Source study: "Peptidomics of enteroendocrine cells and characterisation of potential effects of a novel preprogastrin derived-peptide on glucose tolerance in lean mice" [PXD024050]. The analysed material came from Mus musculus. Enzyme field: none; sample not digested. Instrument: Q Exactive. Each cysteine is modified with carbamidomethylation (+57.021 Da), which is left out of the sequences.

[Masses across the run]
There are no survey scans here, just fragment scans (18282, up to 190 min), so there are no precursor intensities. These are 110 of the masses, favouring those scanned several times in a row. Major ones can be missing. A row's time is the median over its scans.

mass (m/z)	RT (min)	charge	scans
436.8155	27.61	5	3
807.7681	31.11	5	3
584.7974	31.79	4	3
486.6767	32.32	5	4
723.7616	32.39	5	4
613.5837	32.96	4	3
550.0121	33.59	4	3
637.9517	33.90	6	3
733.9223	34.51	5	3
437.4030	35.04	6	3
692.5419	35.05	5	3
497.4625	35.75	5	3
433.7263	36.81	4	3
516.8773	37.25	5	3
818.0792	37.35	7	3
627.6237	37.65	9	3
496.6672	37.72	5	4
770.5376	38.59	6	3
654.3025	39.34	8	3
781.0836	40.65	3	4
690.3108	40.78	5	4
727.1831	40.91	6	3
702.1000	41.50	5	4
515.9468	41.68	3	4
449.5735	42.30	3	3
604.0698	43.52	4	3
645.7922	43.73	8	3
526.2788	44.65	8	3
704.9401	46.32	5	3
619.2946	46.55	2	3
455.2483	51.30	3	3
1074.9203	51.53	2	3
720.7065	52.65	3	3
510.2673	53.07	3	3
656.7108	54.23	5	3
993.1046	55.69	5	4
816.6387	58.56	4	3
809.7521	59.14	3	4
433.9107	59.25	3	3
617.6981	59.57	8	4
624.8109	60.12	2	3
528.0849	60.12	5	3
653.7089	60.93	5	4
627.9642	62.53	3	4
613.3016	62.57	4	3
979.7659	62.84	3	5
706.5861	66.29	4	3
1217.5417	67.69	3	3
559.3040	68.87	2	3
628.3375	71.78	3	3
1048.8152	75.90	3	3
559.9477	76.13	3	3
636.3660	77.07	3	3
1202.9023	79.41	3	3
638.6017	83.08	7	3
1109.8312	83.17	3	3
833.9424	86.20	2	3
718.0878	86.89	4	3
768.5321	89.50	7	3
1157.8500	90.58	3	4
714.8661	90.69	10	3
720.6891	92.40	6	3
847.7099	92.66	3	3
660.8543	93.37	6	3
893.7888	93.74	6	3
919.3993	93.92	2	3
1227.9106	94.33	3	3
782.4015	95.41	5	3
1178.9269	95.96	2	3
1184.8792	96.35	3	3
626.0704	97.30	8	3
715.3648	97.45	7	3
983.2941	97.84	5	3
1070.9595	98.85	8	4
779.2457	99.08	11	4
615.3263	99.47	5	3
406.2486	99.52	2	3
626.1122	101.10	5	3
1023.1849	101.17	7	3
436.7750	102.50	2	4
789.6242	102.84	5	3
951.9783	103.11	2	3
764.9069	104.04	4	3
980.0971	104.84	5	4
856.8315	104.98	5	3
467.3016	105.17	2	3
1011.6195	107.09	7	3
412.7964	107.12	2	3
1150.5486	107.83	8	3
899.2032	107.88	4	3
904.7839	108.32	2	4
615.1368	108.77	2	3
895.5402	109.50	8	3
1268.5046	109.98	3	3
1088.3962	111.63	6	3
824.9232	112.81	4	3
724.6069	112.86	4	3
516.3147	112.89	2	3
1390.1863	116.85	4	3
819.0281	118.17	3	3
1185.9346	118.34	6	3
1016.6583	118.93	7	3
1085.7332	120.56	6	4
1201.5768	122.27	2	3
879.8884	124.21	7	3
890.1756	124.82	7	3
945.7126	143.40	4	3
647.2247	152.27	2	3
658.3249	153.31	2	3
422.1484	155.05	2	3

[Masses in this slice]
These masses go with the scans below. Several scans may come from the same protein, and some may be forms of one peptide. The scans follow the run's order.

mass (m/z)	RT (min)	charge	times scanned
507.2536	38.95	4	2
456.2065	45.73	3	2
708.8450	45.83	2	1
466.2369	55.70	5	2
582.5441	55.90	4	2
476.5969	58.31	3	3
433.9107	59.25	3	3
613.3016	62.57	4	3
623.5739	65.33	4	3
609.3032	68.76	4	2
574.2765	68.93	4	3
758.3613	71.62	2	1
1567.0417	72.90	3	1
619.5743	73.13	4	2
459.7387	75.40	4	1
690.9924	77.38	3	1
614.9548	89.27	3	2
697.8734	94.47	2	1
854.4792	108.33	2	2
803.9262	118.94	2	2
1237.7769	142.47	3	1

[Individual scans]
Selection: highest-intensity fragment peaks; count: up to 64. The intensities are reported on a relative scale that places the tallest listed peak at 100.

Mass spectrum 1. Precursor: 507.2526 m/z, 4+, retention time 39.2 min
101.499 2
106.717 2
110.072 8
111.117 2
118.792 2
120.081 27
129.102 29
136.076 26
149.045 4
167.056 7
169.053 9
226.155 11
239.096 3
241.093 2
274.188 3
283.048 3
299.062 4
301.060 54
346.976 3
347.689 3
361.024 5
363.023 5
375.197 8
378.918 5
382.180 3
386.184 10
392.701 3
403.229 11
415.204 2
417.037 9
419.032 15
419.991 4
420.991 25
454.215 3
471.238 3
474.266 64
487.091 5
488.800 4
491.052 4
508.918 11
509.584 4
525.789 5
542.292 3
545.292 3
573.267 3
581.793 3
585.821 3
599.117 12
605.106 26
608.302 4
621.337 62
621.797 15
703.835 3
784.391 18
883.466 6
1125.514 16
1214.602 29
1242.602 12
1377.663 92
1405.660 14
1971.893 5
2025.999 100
Match: PKCPKCDKEVYFAERV (secure)
From: Cysteine-rich protein 1 (Crip1, P63254)
Peaks accounted for:
120.081,Imm-F
136.076,Imm-Y
226.155,b2
274.188,y2
386.184,b3
392.701,y6²⁺
403.229,y3
474.266,y4
621.337,y5
621.797,b10²⁺
784.391,y6
883.466,y7
1125.514,b9-H2O
1214.602,a10
1242.602,b10
1377.663,a11
1405.660,b11

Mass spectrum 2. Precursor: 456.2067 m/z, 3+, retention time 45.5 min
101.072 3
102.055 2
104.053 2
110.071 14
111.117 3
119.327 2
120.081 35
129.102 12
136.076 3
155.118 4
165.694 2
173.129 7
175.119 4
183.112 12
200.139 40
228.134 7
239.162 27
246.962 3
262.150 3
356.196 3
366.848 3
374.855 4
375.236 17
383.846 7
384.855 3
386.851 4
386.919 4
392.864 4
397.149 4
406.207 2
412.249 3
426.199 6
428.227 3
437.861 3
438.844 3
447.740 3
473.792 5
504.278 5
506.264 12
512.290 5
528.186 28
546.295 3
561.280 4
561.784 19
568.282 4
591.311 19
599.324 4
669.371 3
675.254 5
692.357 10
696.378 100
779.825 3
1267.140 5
Match: HSDGMFTSELSR (secure)
From: Secretin (Sct, Q08535)
Peaks accounted for:
102.055,Imm-E
104.053,Imm-M
110.071,Imm-H
120.081,Imm-F
175.119,y1
262.150,y2
375.236,y3
397.149,b4
504.278,y4
528.186,b5
591.311,y5
675.254,b6
692.357,y6

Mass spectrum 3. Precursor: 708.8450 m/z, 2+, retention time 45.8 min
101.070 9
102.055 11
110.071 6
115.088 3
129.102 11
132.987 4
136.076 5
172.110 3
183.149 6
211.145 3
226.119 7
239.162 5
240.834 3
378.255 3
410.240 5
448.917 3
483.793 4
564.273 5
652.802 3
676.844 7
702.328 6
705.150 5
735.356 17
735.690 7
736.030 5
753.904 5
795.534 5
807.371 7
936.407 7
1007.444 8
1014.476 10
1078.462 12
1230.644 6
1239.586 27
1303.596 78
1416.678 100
Match: LPQAAEQDEM[Oxidation]RL (secure)
From: Somatostatin (Sst, P60041)
Peaks accounted for:
101.070,Imm-Q
102.055,Imm-E
183.149,a2
211.145,b2
410.240,b4
564.273,y4
676.844,p-CH4SO²⁺
807.371,y6
936.407,y7
1007.444,y8
1303.596,y11
1416.678,p

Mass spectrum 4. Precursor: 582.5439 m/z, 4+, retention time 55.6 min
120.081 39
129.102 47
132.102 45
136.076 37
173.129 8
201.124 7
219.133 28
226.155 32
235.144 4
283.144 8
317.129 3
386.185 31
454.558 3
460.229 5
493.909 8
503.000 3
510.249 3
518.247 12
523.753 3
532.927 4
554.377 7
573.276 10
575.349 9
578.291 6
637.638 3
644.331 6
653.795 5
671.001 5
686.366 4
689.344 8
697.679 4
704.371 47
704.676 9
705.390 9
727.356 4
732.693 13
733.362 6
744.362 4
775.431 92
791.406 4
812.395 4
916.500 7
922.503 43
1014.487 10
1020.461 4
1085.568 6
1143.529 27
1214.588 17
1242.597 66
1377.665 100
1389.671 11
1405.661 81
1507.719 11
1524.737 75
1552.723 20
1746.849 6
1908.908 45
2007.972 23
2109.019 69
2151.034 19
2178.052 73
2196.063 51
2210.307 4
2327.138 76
Compared with scan 1, this peptide measures about 301.17 Da heavier. Shared peaks include that scan's b2, b3, b10 and b11. Shifted by that mass: that scan's y2 to 575.349 (y5 here), y4 to 775.431 (y7 here), y5 to 922.503 (y8 here), y6 to 1085.568 (y9 here).
Match: PKCPKCDKEVYFAERVTSL (probable)
From: Cysteine-rich protein 1 (Crip1, P63254)
Peaks accounted for:
120.081,Imm-F
132.102,y1
136.076,Imm-Y
201.124,y2-H2O
219.133,y2
226.155,b2
386.185,b3
518.247,b12³⁺
575.349,y5
578.291,p-NH3⁴⁺
732.693,b18³⁺
775.431,y7
812.395,b13²⁺
922.503,y8
1014.487,b8
1085.568,y9
1143.529,b9
1242.597,b10
1377.665,a11
1405.661,b11
1524.737,a12
1552.723,b12
1908.908,b15
2007.972,b16
2109.019,b17
2178.052,b18-H2O
2196.063,b18

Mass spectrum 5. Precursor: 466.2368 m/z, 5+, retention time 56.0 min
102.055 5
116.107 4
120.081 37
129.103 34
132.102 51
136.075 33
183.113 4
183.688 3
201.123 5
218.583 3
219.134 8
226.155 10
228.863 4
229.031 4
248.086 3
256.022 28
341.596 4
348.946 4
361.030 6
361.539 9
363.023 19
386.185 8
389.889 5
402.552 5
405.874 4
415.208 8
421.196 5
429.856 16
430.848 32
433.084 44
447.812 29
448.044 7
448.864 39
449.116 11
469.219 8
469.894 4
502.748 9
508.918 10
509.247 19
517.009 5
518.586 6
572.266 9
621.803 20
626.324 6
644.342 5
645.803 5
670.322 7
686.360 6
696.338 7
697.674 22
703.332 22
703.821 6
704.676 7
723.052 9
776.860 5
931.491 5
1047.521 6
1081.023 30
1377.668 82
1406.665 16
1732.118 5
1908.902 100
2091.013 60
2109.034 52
Same neutral mass as scan 4, at another charge and at about the same time. Shared peaks include scan 4's b2, b3, b15, b17, y1 and y2.
Match: PKCPKCDKEVYFAERVTSL (secure)
From: Cysteine-rich protein 1 (Crip1, P63254)
Peaks accounted for:
102.055,Imm-E
120.081,Imm-F
132.102,y1
136.075,Imm-Y
201.123,y2-H2O
219.134,y2
226.155,b2
386.185,b3
469.219,b11³⁺
572.266,b9²⁺
621.803,b10²⁺
703.332,b11²⁺
776.860,b12²⁺
1908.902,b15
2091.013,b17-H2O
2109.034,b17

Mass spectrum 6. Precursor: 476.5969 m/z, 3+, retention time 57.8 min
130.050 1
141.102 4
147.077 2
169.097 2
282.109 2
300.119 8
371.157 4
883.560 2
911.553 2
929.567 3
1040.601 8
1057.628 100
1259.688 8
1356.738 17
Match: APSDPRLRQFLQ (probable)
From: Somatostatin (Sst, P60041)
Peaks accounted for:
130.050,y1-NH3
141.102,a2
147.077,y1
169.097,b2
282.109,internal PSD-H2O
300.119,internal PSD
371.157,b4
1040.601,y8-NH3
1057.628,y8
1259.688,y10
1356.738,y11

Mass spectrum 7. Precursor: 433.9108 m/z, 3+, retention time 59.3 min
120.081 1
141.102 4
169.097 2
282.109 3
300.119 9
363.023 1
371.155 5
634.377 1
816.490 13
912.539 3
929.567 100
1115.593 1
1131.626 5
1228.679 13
Compared with scan 6, this peptide measures about 128.06 Da lighter. Recurring here: scan 6's b2 and b4. Moved by the same mass: that scan's y8 to 929.567 (y7 here), y10 to 1131.626 (y9 here), y11 to 1228.679 (y10 here).
Match: APSDPRLRQFL (probable)
From: Somatostatin (Sst, P60041)
Peaks accounted for:
120.081,Imm-F
141.102,a2
169.097,b2
282.109,internal PSD-H2O
300.119,internal PSD
371.155,b4
912.539,y7-NH3
929.567,y7
1131.626,y9
1228.679,y10

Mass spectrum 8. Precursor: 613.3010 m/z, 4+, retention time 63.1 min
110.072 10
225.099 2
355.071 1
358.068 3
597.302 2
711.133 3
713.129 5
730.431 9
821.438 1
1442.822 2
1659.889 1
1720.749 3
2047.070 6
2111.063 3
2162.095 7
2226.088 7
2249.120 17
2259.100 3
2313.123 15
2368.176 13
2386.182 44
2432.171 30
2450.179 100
Match: HSDGM[Oxidation]FTSELSRLQDSARLQR (probable)
From: Secretin (Sct, Q08535)
Peaks accounted for:
110.072,Imm-H
225.099,b2
597.302,p-CH4SO⁴⁺
730.431,y6
821.438,y14-NH3²⁺
1442.822,y12
1720.749,b15
2047.070,y18-CH4SO
2111.063,y18
2162.095,y19-CH4SO
2226.088,y19
2249.120,y20-CH4SO
2313.123,y20
2450.179,p

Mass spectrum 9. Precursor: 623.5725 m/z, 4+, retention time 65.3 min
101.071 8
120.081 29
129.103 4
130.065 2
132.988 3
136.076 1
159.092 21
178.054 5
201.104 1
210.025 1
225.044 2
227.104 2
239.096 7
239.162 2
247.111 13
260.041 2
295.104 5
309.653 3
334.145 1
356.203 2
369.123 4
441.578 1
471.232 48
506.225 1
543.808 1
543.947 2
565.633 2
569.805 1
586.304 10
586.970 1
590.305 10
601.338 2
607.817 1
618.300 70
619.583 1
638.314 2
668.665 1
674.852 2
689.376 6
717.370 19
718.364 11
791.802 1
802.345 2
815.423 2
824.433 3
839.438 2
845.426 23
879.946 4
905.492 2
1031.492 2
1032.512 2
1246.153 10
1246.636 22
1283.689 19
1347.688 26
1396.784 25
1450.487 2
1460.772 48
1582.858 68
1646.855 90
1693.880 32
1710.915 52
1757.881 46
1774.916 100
Match: RAQDFVQWLM[Oxidation]NTKRNRNNIA (probable)
From: Pro-glucagon (Gcg, P55095)
Peaks accounted for:
101.071,Imm-Q
120.081,Imm-F
159.092,Imm-W
309.653,b5²⁺
356.203,b3
471.232,b4
543.808,y9²⁺
590.305,a5
618.300,b5
689.376,a6
717.370,b6
815.423,y13-NH3²⁺
845.426,b7
1031.492,b8
1283.689,y11-CH4SO
1347.688,y11
1396.784,y12-CH4SO
1460.772,y12
1582.858,y13-CH4SO
1646.855,y13
1710.915,y14-CH4SO
1757.881,y14-NH3
1774.916,y14

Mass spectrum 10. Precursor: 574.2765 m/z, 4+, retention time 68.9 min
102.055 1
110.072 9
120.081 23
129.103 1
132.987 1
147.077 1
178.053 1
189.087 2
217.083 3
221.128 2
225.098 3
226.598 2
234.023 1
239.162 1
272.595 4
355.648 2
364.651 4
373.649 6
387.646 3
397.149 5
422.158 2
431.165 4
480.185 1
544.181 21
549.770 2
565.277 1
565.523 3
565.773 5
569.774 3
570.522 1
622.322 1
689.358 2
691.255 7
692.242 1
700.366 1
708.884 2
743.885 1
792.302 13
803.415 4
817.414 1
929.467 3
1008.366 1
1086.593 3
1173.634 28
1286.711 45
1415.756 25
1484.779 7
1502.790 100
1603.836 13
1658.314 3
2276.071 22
Match: HSDGM[Oxidation]FTSELSRLQDSARLQ (secure)
From: Secretin (Sct, Q08535)
Peaks accounted for:
102.055,Imm-E
110.072,Imm-H
120.081,Imm-F
147.077,y1
189.087,internal TS
217.083,internal SE
225.098,b2
272.595,b5²⁺
387.646,b7-H2O²⁺
397.149,b4
431.165,b8-H2O²⁺
480.185,b5-CH4SO
544.181,b5
569.774,p-H2O⁴⁺
689.358,y6
691.255,b6
792.302,b7
817.414,y7
1008.366,b9
1086.593,y9
1173.634,y10
1286.711,y11
1415.756,y12
1484.779,y13-H2O
1502.790,y13
1603.836,y14

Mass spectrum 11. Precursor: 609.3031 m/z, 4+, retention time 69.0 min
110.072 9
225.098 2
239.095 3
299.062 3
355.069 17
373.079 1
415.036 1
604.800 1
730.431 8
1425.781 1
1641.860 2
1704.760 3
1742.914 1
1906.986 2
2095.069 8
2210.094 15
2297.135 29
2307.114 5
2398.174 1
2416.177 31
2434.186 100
Against scan 8, the neutral mass is about 15.99 Da lighter. Recurring here: scan 8's b2 and y6. Moved by the same mass: that scan's b15 to 1704.760, y18 to 2095.069, y19 to 2210.094, y20 to 2297.135.
Match: HSDGMFTSELSRLQDSARLQR (probable)
From: Secretin (Sct, Q08535)
Peaks accounted for:
110.072,Imm-H
225.098,b2
604.800,p-H2O⁴⁺
730.431,y6
1425.781,y12-NH3
1641.860,y14-NH3
1704.760,b15
1742.914,y15-NH3
2095.069,y18
2210.094,y19
2297.135,y20
2434.186,p

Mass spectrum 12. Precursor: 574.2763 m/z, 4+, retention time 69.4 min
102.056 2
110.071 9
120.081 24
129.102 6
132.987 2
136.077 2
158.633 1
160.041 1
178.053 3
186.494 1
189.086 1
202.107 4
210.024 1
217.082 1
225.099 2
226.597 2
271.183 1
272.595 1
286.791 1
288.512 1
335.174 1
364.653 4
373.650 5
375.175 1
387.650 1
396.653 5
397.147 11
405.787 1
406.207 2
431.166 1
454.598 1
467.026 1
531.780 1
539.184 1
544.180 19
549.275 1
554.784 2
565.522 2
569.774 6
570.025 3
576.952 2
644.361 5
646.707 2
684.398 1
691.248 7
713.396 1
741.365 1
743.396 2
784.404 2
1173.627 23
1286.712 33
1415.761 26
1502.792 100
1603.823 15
Same precursor as scan 10. Shared peaks include scan 10's b5, b5²⁺, b6, y10, y11, y12, y13 and y14.
Match: HSDGM[Oxidation]FTSELSRLQDSARLQ (probable)
From: Secretin (Sct, Q08535)
Peaks accounted for:
102.056,Imm-E
110.071,Imm-H
120.081,Imm-F
189.086,internal TS
217.082,internal SE
225.099,b2
272.595,b5²⁺
387.650,b7-H2O²⁺
396.653,b7²⁺
397.147,b4
431.166,b8-H2O²⁺
544.180,b5
569.774,p-H2O⁴⁺
570.025,p-NH3⁴⁺
691.248,b6
743.396,y13-NH3²⁺
1173.627,y10
1286.712,y11
1415.761,y12
1502.792,y13
1603.823,y14

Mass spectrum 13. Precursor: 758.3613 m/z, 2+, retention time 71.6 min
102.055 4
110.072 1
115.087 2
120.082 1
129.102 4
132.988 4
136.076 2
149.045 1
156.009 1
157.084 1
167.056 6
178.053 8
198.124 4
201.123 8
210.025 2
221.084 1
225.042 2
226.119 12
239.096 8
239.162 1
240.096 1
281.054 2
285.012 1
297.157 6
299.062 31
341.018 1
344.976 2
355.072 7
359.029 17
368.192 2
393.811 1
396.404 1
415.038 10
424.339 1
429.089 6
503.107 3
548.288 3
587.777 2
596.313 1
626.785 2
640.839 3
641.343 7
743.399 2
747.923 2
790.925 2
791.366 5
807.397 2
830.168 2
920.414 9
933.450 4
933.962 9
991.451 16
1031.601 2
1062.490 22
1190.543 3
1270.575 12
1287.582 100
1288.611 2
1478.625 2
Match: DLPQAAEQDEMRL (secure)
From: Somatostatin (Sst, P60041)
Peaks accounted for:
102.055,Imm-E
198.124,internal PQ-CO
201.123,a2
226.119,internal PQ
297.157,internal PQA
368.192,internal PQAA
548.288,y4
596.313,b6
791.366,y6
920.414,y7
991.451,y8
1062.490,y9
1190.543,y10
1270.575,y11-NH3
1287.582,y11

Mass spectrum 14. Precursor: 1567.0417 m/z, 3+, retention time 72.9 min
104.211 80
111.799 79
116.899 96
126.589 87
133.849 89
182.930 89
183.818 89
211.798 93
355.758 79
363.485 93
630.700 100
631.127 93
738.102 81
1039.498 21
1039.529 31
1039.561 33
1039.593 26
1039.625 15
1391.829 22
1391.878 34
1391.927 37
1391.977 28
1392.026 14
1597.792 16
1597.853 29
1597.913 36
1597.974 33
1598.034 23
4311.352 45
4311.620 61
Match: no reliable match

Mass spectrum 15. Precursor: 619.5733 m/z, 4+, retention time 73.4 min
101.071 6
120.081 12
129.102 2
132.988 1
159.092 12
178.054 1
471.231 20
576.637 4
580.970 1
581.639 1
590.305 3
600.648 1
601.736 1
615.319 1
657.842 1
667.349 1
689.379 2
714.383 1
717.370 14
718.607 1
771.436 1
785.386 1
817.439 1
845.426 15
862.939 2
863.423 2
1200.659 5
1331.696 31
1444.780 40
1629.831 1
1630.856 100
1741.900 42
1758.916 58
Against scan 9, the neutral mass is about 16.00 Da lighter. Shared peaks include scan 9's b4, b6 and b7. Moved by the same mass: that scan's y11 to 1331.696, y12 to 1444.780, y13 to 1630.856, y14 to 1758.916.
Match: RAQDFVQWLMNTKRNRNNIA (probable)
From: Pro-glucagon (Gcg, P55095)
Peaks accounted for:
101.071,Imm-Q
120.081,Imm-F
159.092,Imm-W
471.231,b4
615.319,p-NH3⁴⁺
657.842,y11-NH3²⁺
714.383,y12-NH3²⁺
717.370,b6
845.426,b7
1200.659,y10
1331.696,y11
1444.780,y12
1630.856,y13
1741.900,y14-NH3
1758.916,y14

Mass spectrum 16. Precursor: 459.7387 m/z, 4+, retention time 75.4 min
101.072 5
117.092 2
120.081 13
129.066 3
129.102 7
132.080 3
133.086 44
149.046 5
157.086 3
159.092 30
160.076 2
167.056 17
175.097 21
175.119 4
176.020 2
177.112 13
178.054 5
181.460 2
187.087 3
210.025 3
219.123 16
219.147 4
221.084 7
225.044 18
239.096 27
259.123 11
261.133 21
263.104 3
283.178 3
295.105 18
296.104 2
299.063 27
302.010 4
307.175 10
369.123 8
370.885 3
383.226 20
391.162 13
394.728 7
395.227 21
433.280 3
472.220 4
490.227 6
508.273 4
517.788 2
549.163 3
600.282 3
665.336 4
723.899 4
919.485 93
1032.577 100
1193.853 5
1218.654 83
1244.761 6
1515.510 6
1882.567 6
Match: QDFVQWLMNTKRNR (secure)
From: Pro-glucagon (Gcg, P55095)
Peaks accounted for:
101.072,a1
120.081,Imm-F
159.092,Imm-W
175.119,y1
263.104,internal DF
391.162,b3
394.728,y6²⁺
472.220,b4-H2O
490.227,b4
508.273,y8-NH3²⁺
600.282,b5-H2O
919.485,y7
1032.577,y8
1218.654,y9

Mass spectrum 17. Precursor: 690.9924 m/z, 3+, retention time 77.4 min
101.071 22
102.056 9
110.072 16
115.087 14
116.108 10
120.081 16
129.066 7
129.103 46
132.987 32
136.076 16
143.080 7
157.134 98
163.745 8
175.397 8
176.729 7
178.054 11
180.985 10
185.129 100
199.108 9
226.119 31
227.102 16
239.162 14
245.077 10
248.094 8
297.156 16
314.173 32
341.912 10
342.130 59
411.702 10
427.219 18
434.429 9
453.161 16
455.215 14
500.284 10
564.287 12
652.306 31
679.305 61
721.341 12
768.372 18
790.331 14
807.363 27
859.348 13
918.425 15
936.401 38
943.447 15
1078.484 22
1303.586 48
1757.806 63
Against scan 3, the neutral mass is about 654.28 Da heavier. Recurring here: that scan's y4, y6, y7 and y11.
Match: ALEPEDLPQAAEQDEM[Oxidation]RL (probable)
From: Somatostatin (Sst, P60041)
Peaks accounted for:
101.071,Imm-Q
102.056,Imm-E
115.087,internal AA-CO
143.080,internal AA
157.134,a2
185.129,b2
199.108,internal EP-CO
226.119,internal PQ
227.102,internal EP
245.077,internal ED
297.156,internal PQA
314.173,b3
342.130,internal PED
455.215,internal PEDL
500.284,y4-CH4SO
564.287,y4
652.306,y11²⁺
679.305,y5
768.372,b7
790.331,y6-NH3
807.363,y6
936.401,y7
943.447,y8-CH4SO
1078.484,y9
1303.586,y11
1757.806,y15

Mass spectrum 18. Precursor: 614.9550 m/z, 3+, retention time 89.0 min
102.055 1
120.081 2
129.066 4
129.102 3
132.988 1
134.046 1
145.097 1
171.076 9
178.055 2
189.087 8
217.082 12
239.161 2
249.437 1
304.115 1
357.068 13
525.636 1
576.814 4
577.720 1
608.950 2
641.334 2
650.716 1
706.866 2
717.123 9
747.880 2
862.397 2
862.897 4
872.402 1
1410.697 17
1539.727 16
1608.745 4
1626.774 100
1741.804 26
Match: TDSEEEIREAFRVFD (secure)
From: Calmodulin-1 (Calm1, P0DP26) (or a close relative)
Peaks accounted for:
102.055,Imm-E
120.081,Imm-F
134.046,y1
189.087,a2
217.082,b2
304.115,b3
576.814,y9²⁺
608.950,p-H2O³⁺
641.334,y10²⁺
862.397,y14-H2O²⁺
862.897,y14-NH3²⁺
1410.697,y11
1626.774,y13
1741.804,y14

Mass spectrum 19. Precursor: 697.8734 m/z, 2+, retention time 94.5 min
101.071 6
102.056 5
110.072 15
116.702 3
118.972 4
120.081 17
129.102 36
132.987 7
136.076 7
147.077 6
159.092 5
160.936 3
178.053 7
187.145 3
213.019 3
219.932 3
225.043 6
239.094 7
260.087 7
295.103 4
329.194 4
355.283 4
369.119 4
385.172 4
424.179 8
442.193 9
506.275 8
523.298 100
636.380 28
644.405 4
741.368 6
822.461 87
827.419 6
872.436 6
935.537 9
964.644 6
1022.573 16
Match: DGSLSLWLPPGPR (secure)
From: Secretin (Sct, Q08535)
Peaks accounted for:
159.092,Imm-W
260.087,b3
329.194,y3
442.193,b5-H2O
506.275,y5-NH3
523.298,y5
636.380,y6
822.461,y7
935.537,y8
1022.573,y9

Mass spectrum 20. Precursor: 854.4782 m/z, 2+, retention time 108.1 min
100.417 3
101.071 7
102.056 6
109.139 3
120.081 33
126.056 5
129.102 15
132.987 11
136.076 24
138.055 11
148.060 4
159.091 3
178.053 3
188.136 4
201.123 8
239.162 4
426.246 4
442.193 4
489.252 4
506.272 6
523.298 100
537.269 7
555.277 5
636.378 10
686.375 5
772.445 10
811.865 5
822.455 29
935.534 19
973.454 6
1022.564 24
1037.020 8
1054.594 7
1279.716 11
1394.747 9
Compared with scan 19, this peptide measures about 313.21 Da heavier. Recurring here: scan 19's y5, y6, y7, y8 and y9.
Match: LSLDGSLSLWLPPGPR (secure)
From: Secretin (Sct, Q08535)
Peaks accounted for:
159.091,Imm-W
201.123,b2
426.246,y4
506.272,y5-NH3
523.298,y5
555.277,b6-H2O
636.378,y6
686.375,b7
822.455,y7
935.534,y8
1022.564,y9
1279.716,y12
1394.747,y13

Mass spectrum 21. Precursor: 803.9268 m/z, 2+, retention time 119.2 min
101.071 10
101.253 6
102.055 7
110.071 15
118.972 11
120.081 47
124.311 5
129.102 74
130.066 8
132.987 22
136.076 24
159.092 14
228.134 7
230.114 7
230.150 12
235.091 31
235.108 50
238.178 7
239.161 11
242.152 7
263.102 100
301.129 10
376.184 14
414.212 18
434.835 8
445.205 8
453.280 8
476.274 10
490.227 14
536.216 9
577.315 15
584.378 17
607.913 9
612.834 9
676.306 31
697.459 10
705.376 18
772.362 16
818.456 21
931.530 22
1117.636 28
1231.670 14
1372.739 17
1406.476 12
Match: DFINWLIQTKITD (secure)
From: Pro-glucagon (Gcg, P55095)
Peaks accounted for:
101.071,Imm-Q
120.081,Imm-F
159.092,Imm-W
228.134,internal IN
230.114,internal QT
230.150,internal TK
235.091,y2
235.108,a2
263.102,b2
301.129,internal NW
376.184,b3
414.212,internal INW
476.274,y4
490.227,b4
577.315,y5
676.306,b5
705.376,y6
772.362,b6-NH3
818.456,y7
931.530,y8
1117.636,y9
1231.670,y10
1372.739,b11

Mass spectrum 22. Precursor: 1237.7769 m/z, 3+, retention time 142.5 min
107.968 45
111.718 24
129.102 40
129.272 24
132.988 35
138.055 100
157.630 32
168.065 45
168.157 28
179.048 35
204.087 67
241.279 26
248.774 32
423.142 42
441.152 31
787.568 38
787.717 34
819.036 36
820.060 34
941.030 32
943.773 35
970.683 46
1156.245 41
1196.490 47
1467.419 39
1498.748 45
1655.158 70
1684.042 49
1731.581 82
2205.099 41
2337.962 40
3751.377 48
Match: unidentified

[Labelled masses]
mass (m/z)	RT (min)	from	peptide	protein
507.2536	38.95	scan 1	PKCPKCDKEVYFAERV	Crip1
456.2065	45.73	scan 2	HSDGMFTSELSR	Sct
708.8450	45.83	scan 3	LPQAAEQDEM[Oxidation]RL	Sst
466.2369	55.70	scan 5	PKCPKCDKEVYFAERVTSL	Crip1
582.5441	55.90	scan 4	PKCPKCDKEVYFAERVTSL	Crip1
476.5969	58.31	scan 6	APSDPRLRQFLQ	Sst
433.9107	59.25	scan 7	APSDPRLRQFL	Sst
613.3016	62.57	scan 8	HSDGM[Oxidation]FTSELSRLQDSARLQR	Sct
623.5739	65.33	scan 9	RAQDFVQWLM[Oxidation]NTKRNRNNIA	Gcg
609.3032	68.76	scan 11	HSDGMFTSELSRLQDSARLQR	Sct
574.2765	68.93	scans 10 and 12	HSDGM[Oxidation]FTSELSRLQDSARLQ	Sct
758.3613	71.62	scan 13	DLPQAAEQDEMRL	Sst
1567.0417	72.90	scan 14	unassigned	-
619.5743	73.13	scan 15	RAQDFVQWLMNTKRNRNNIA	Gcg
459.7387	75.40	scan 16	QDFVQWLMNTKRNR	Gcg
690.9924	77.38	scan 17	ALEPEDLPQAAEQDEM[Oxidation]RL	Sst
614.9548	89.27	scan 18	TDSEEEIREAFRVFD	Calm1 (or a close relative)
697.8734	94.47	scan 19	DGSLSLWLPPGPR	Sct
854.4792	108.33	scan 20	LSLDGSLSLWLPPGPR	Sct
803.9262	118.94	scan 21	DFINWLIQTKITD	Gcg
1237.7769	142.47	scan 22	unassigned	-

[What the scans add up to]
- Scans 1, 4 and 5: 2 peptides of Cysteine-rich protein 1 (Crip1, P63254). These scans cover residues 2-20 of its 77 residues.
- Scans 2, 8, 10, 11, 12, 19 and 20: 5 peptides of Secretin (Sct, Q08535). These scans cover residues 32-52 and 102-117 of its 133 residues.
- Scans 3, 6, 7, 13 and 17: 5 peptides of Somatostatin (Sst, P60041). These scans cover residues 25-36 and 67-84 of its 116 residues.
- Scans 9, 15, 16 and 21: 3 peptides of Pro-glucagon (Gcg, P55095). These scans cover residues 70-89 and 166-178 of its 180 residues.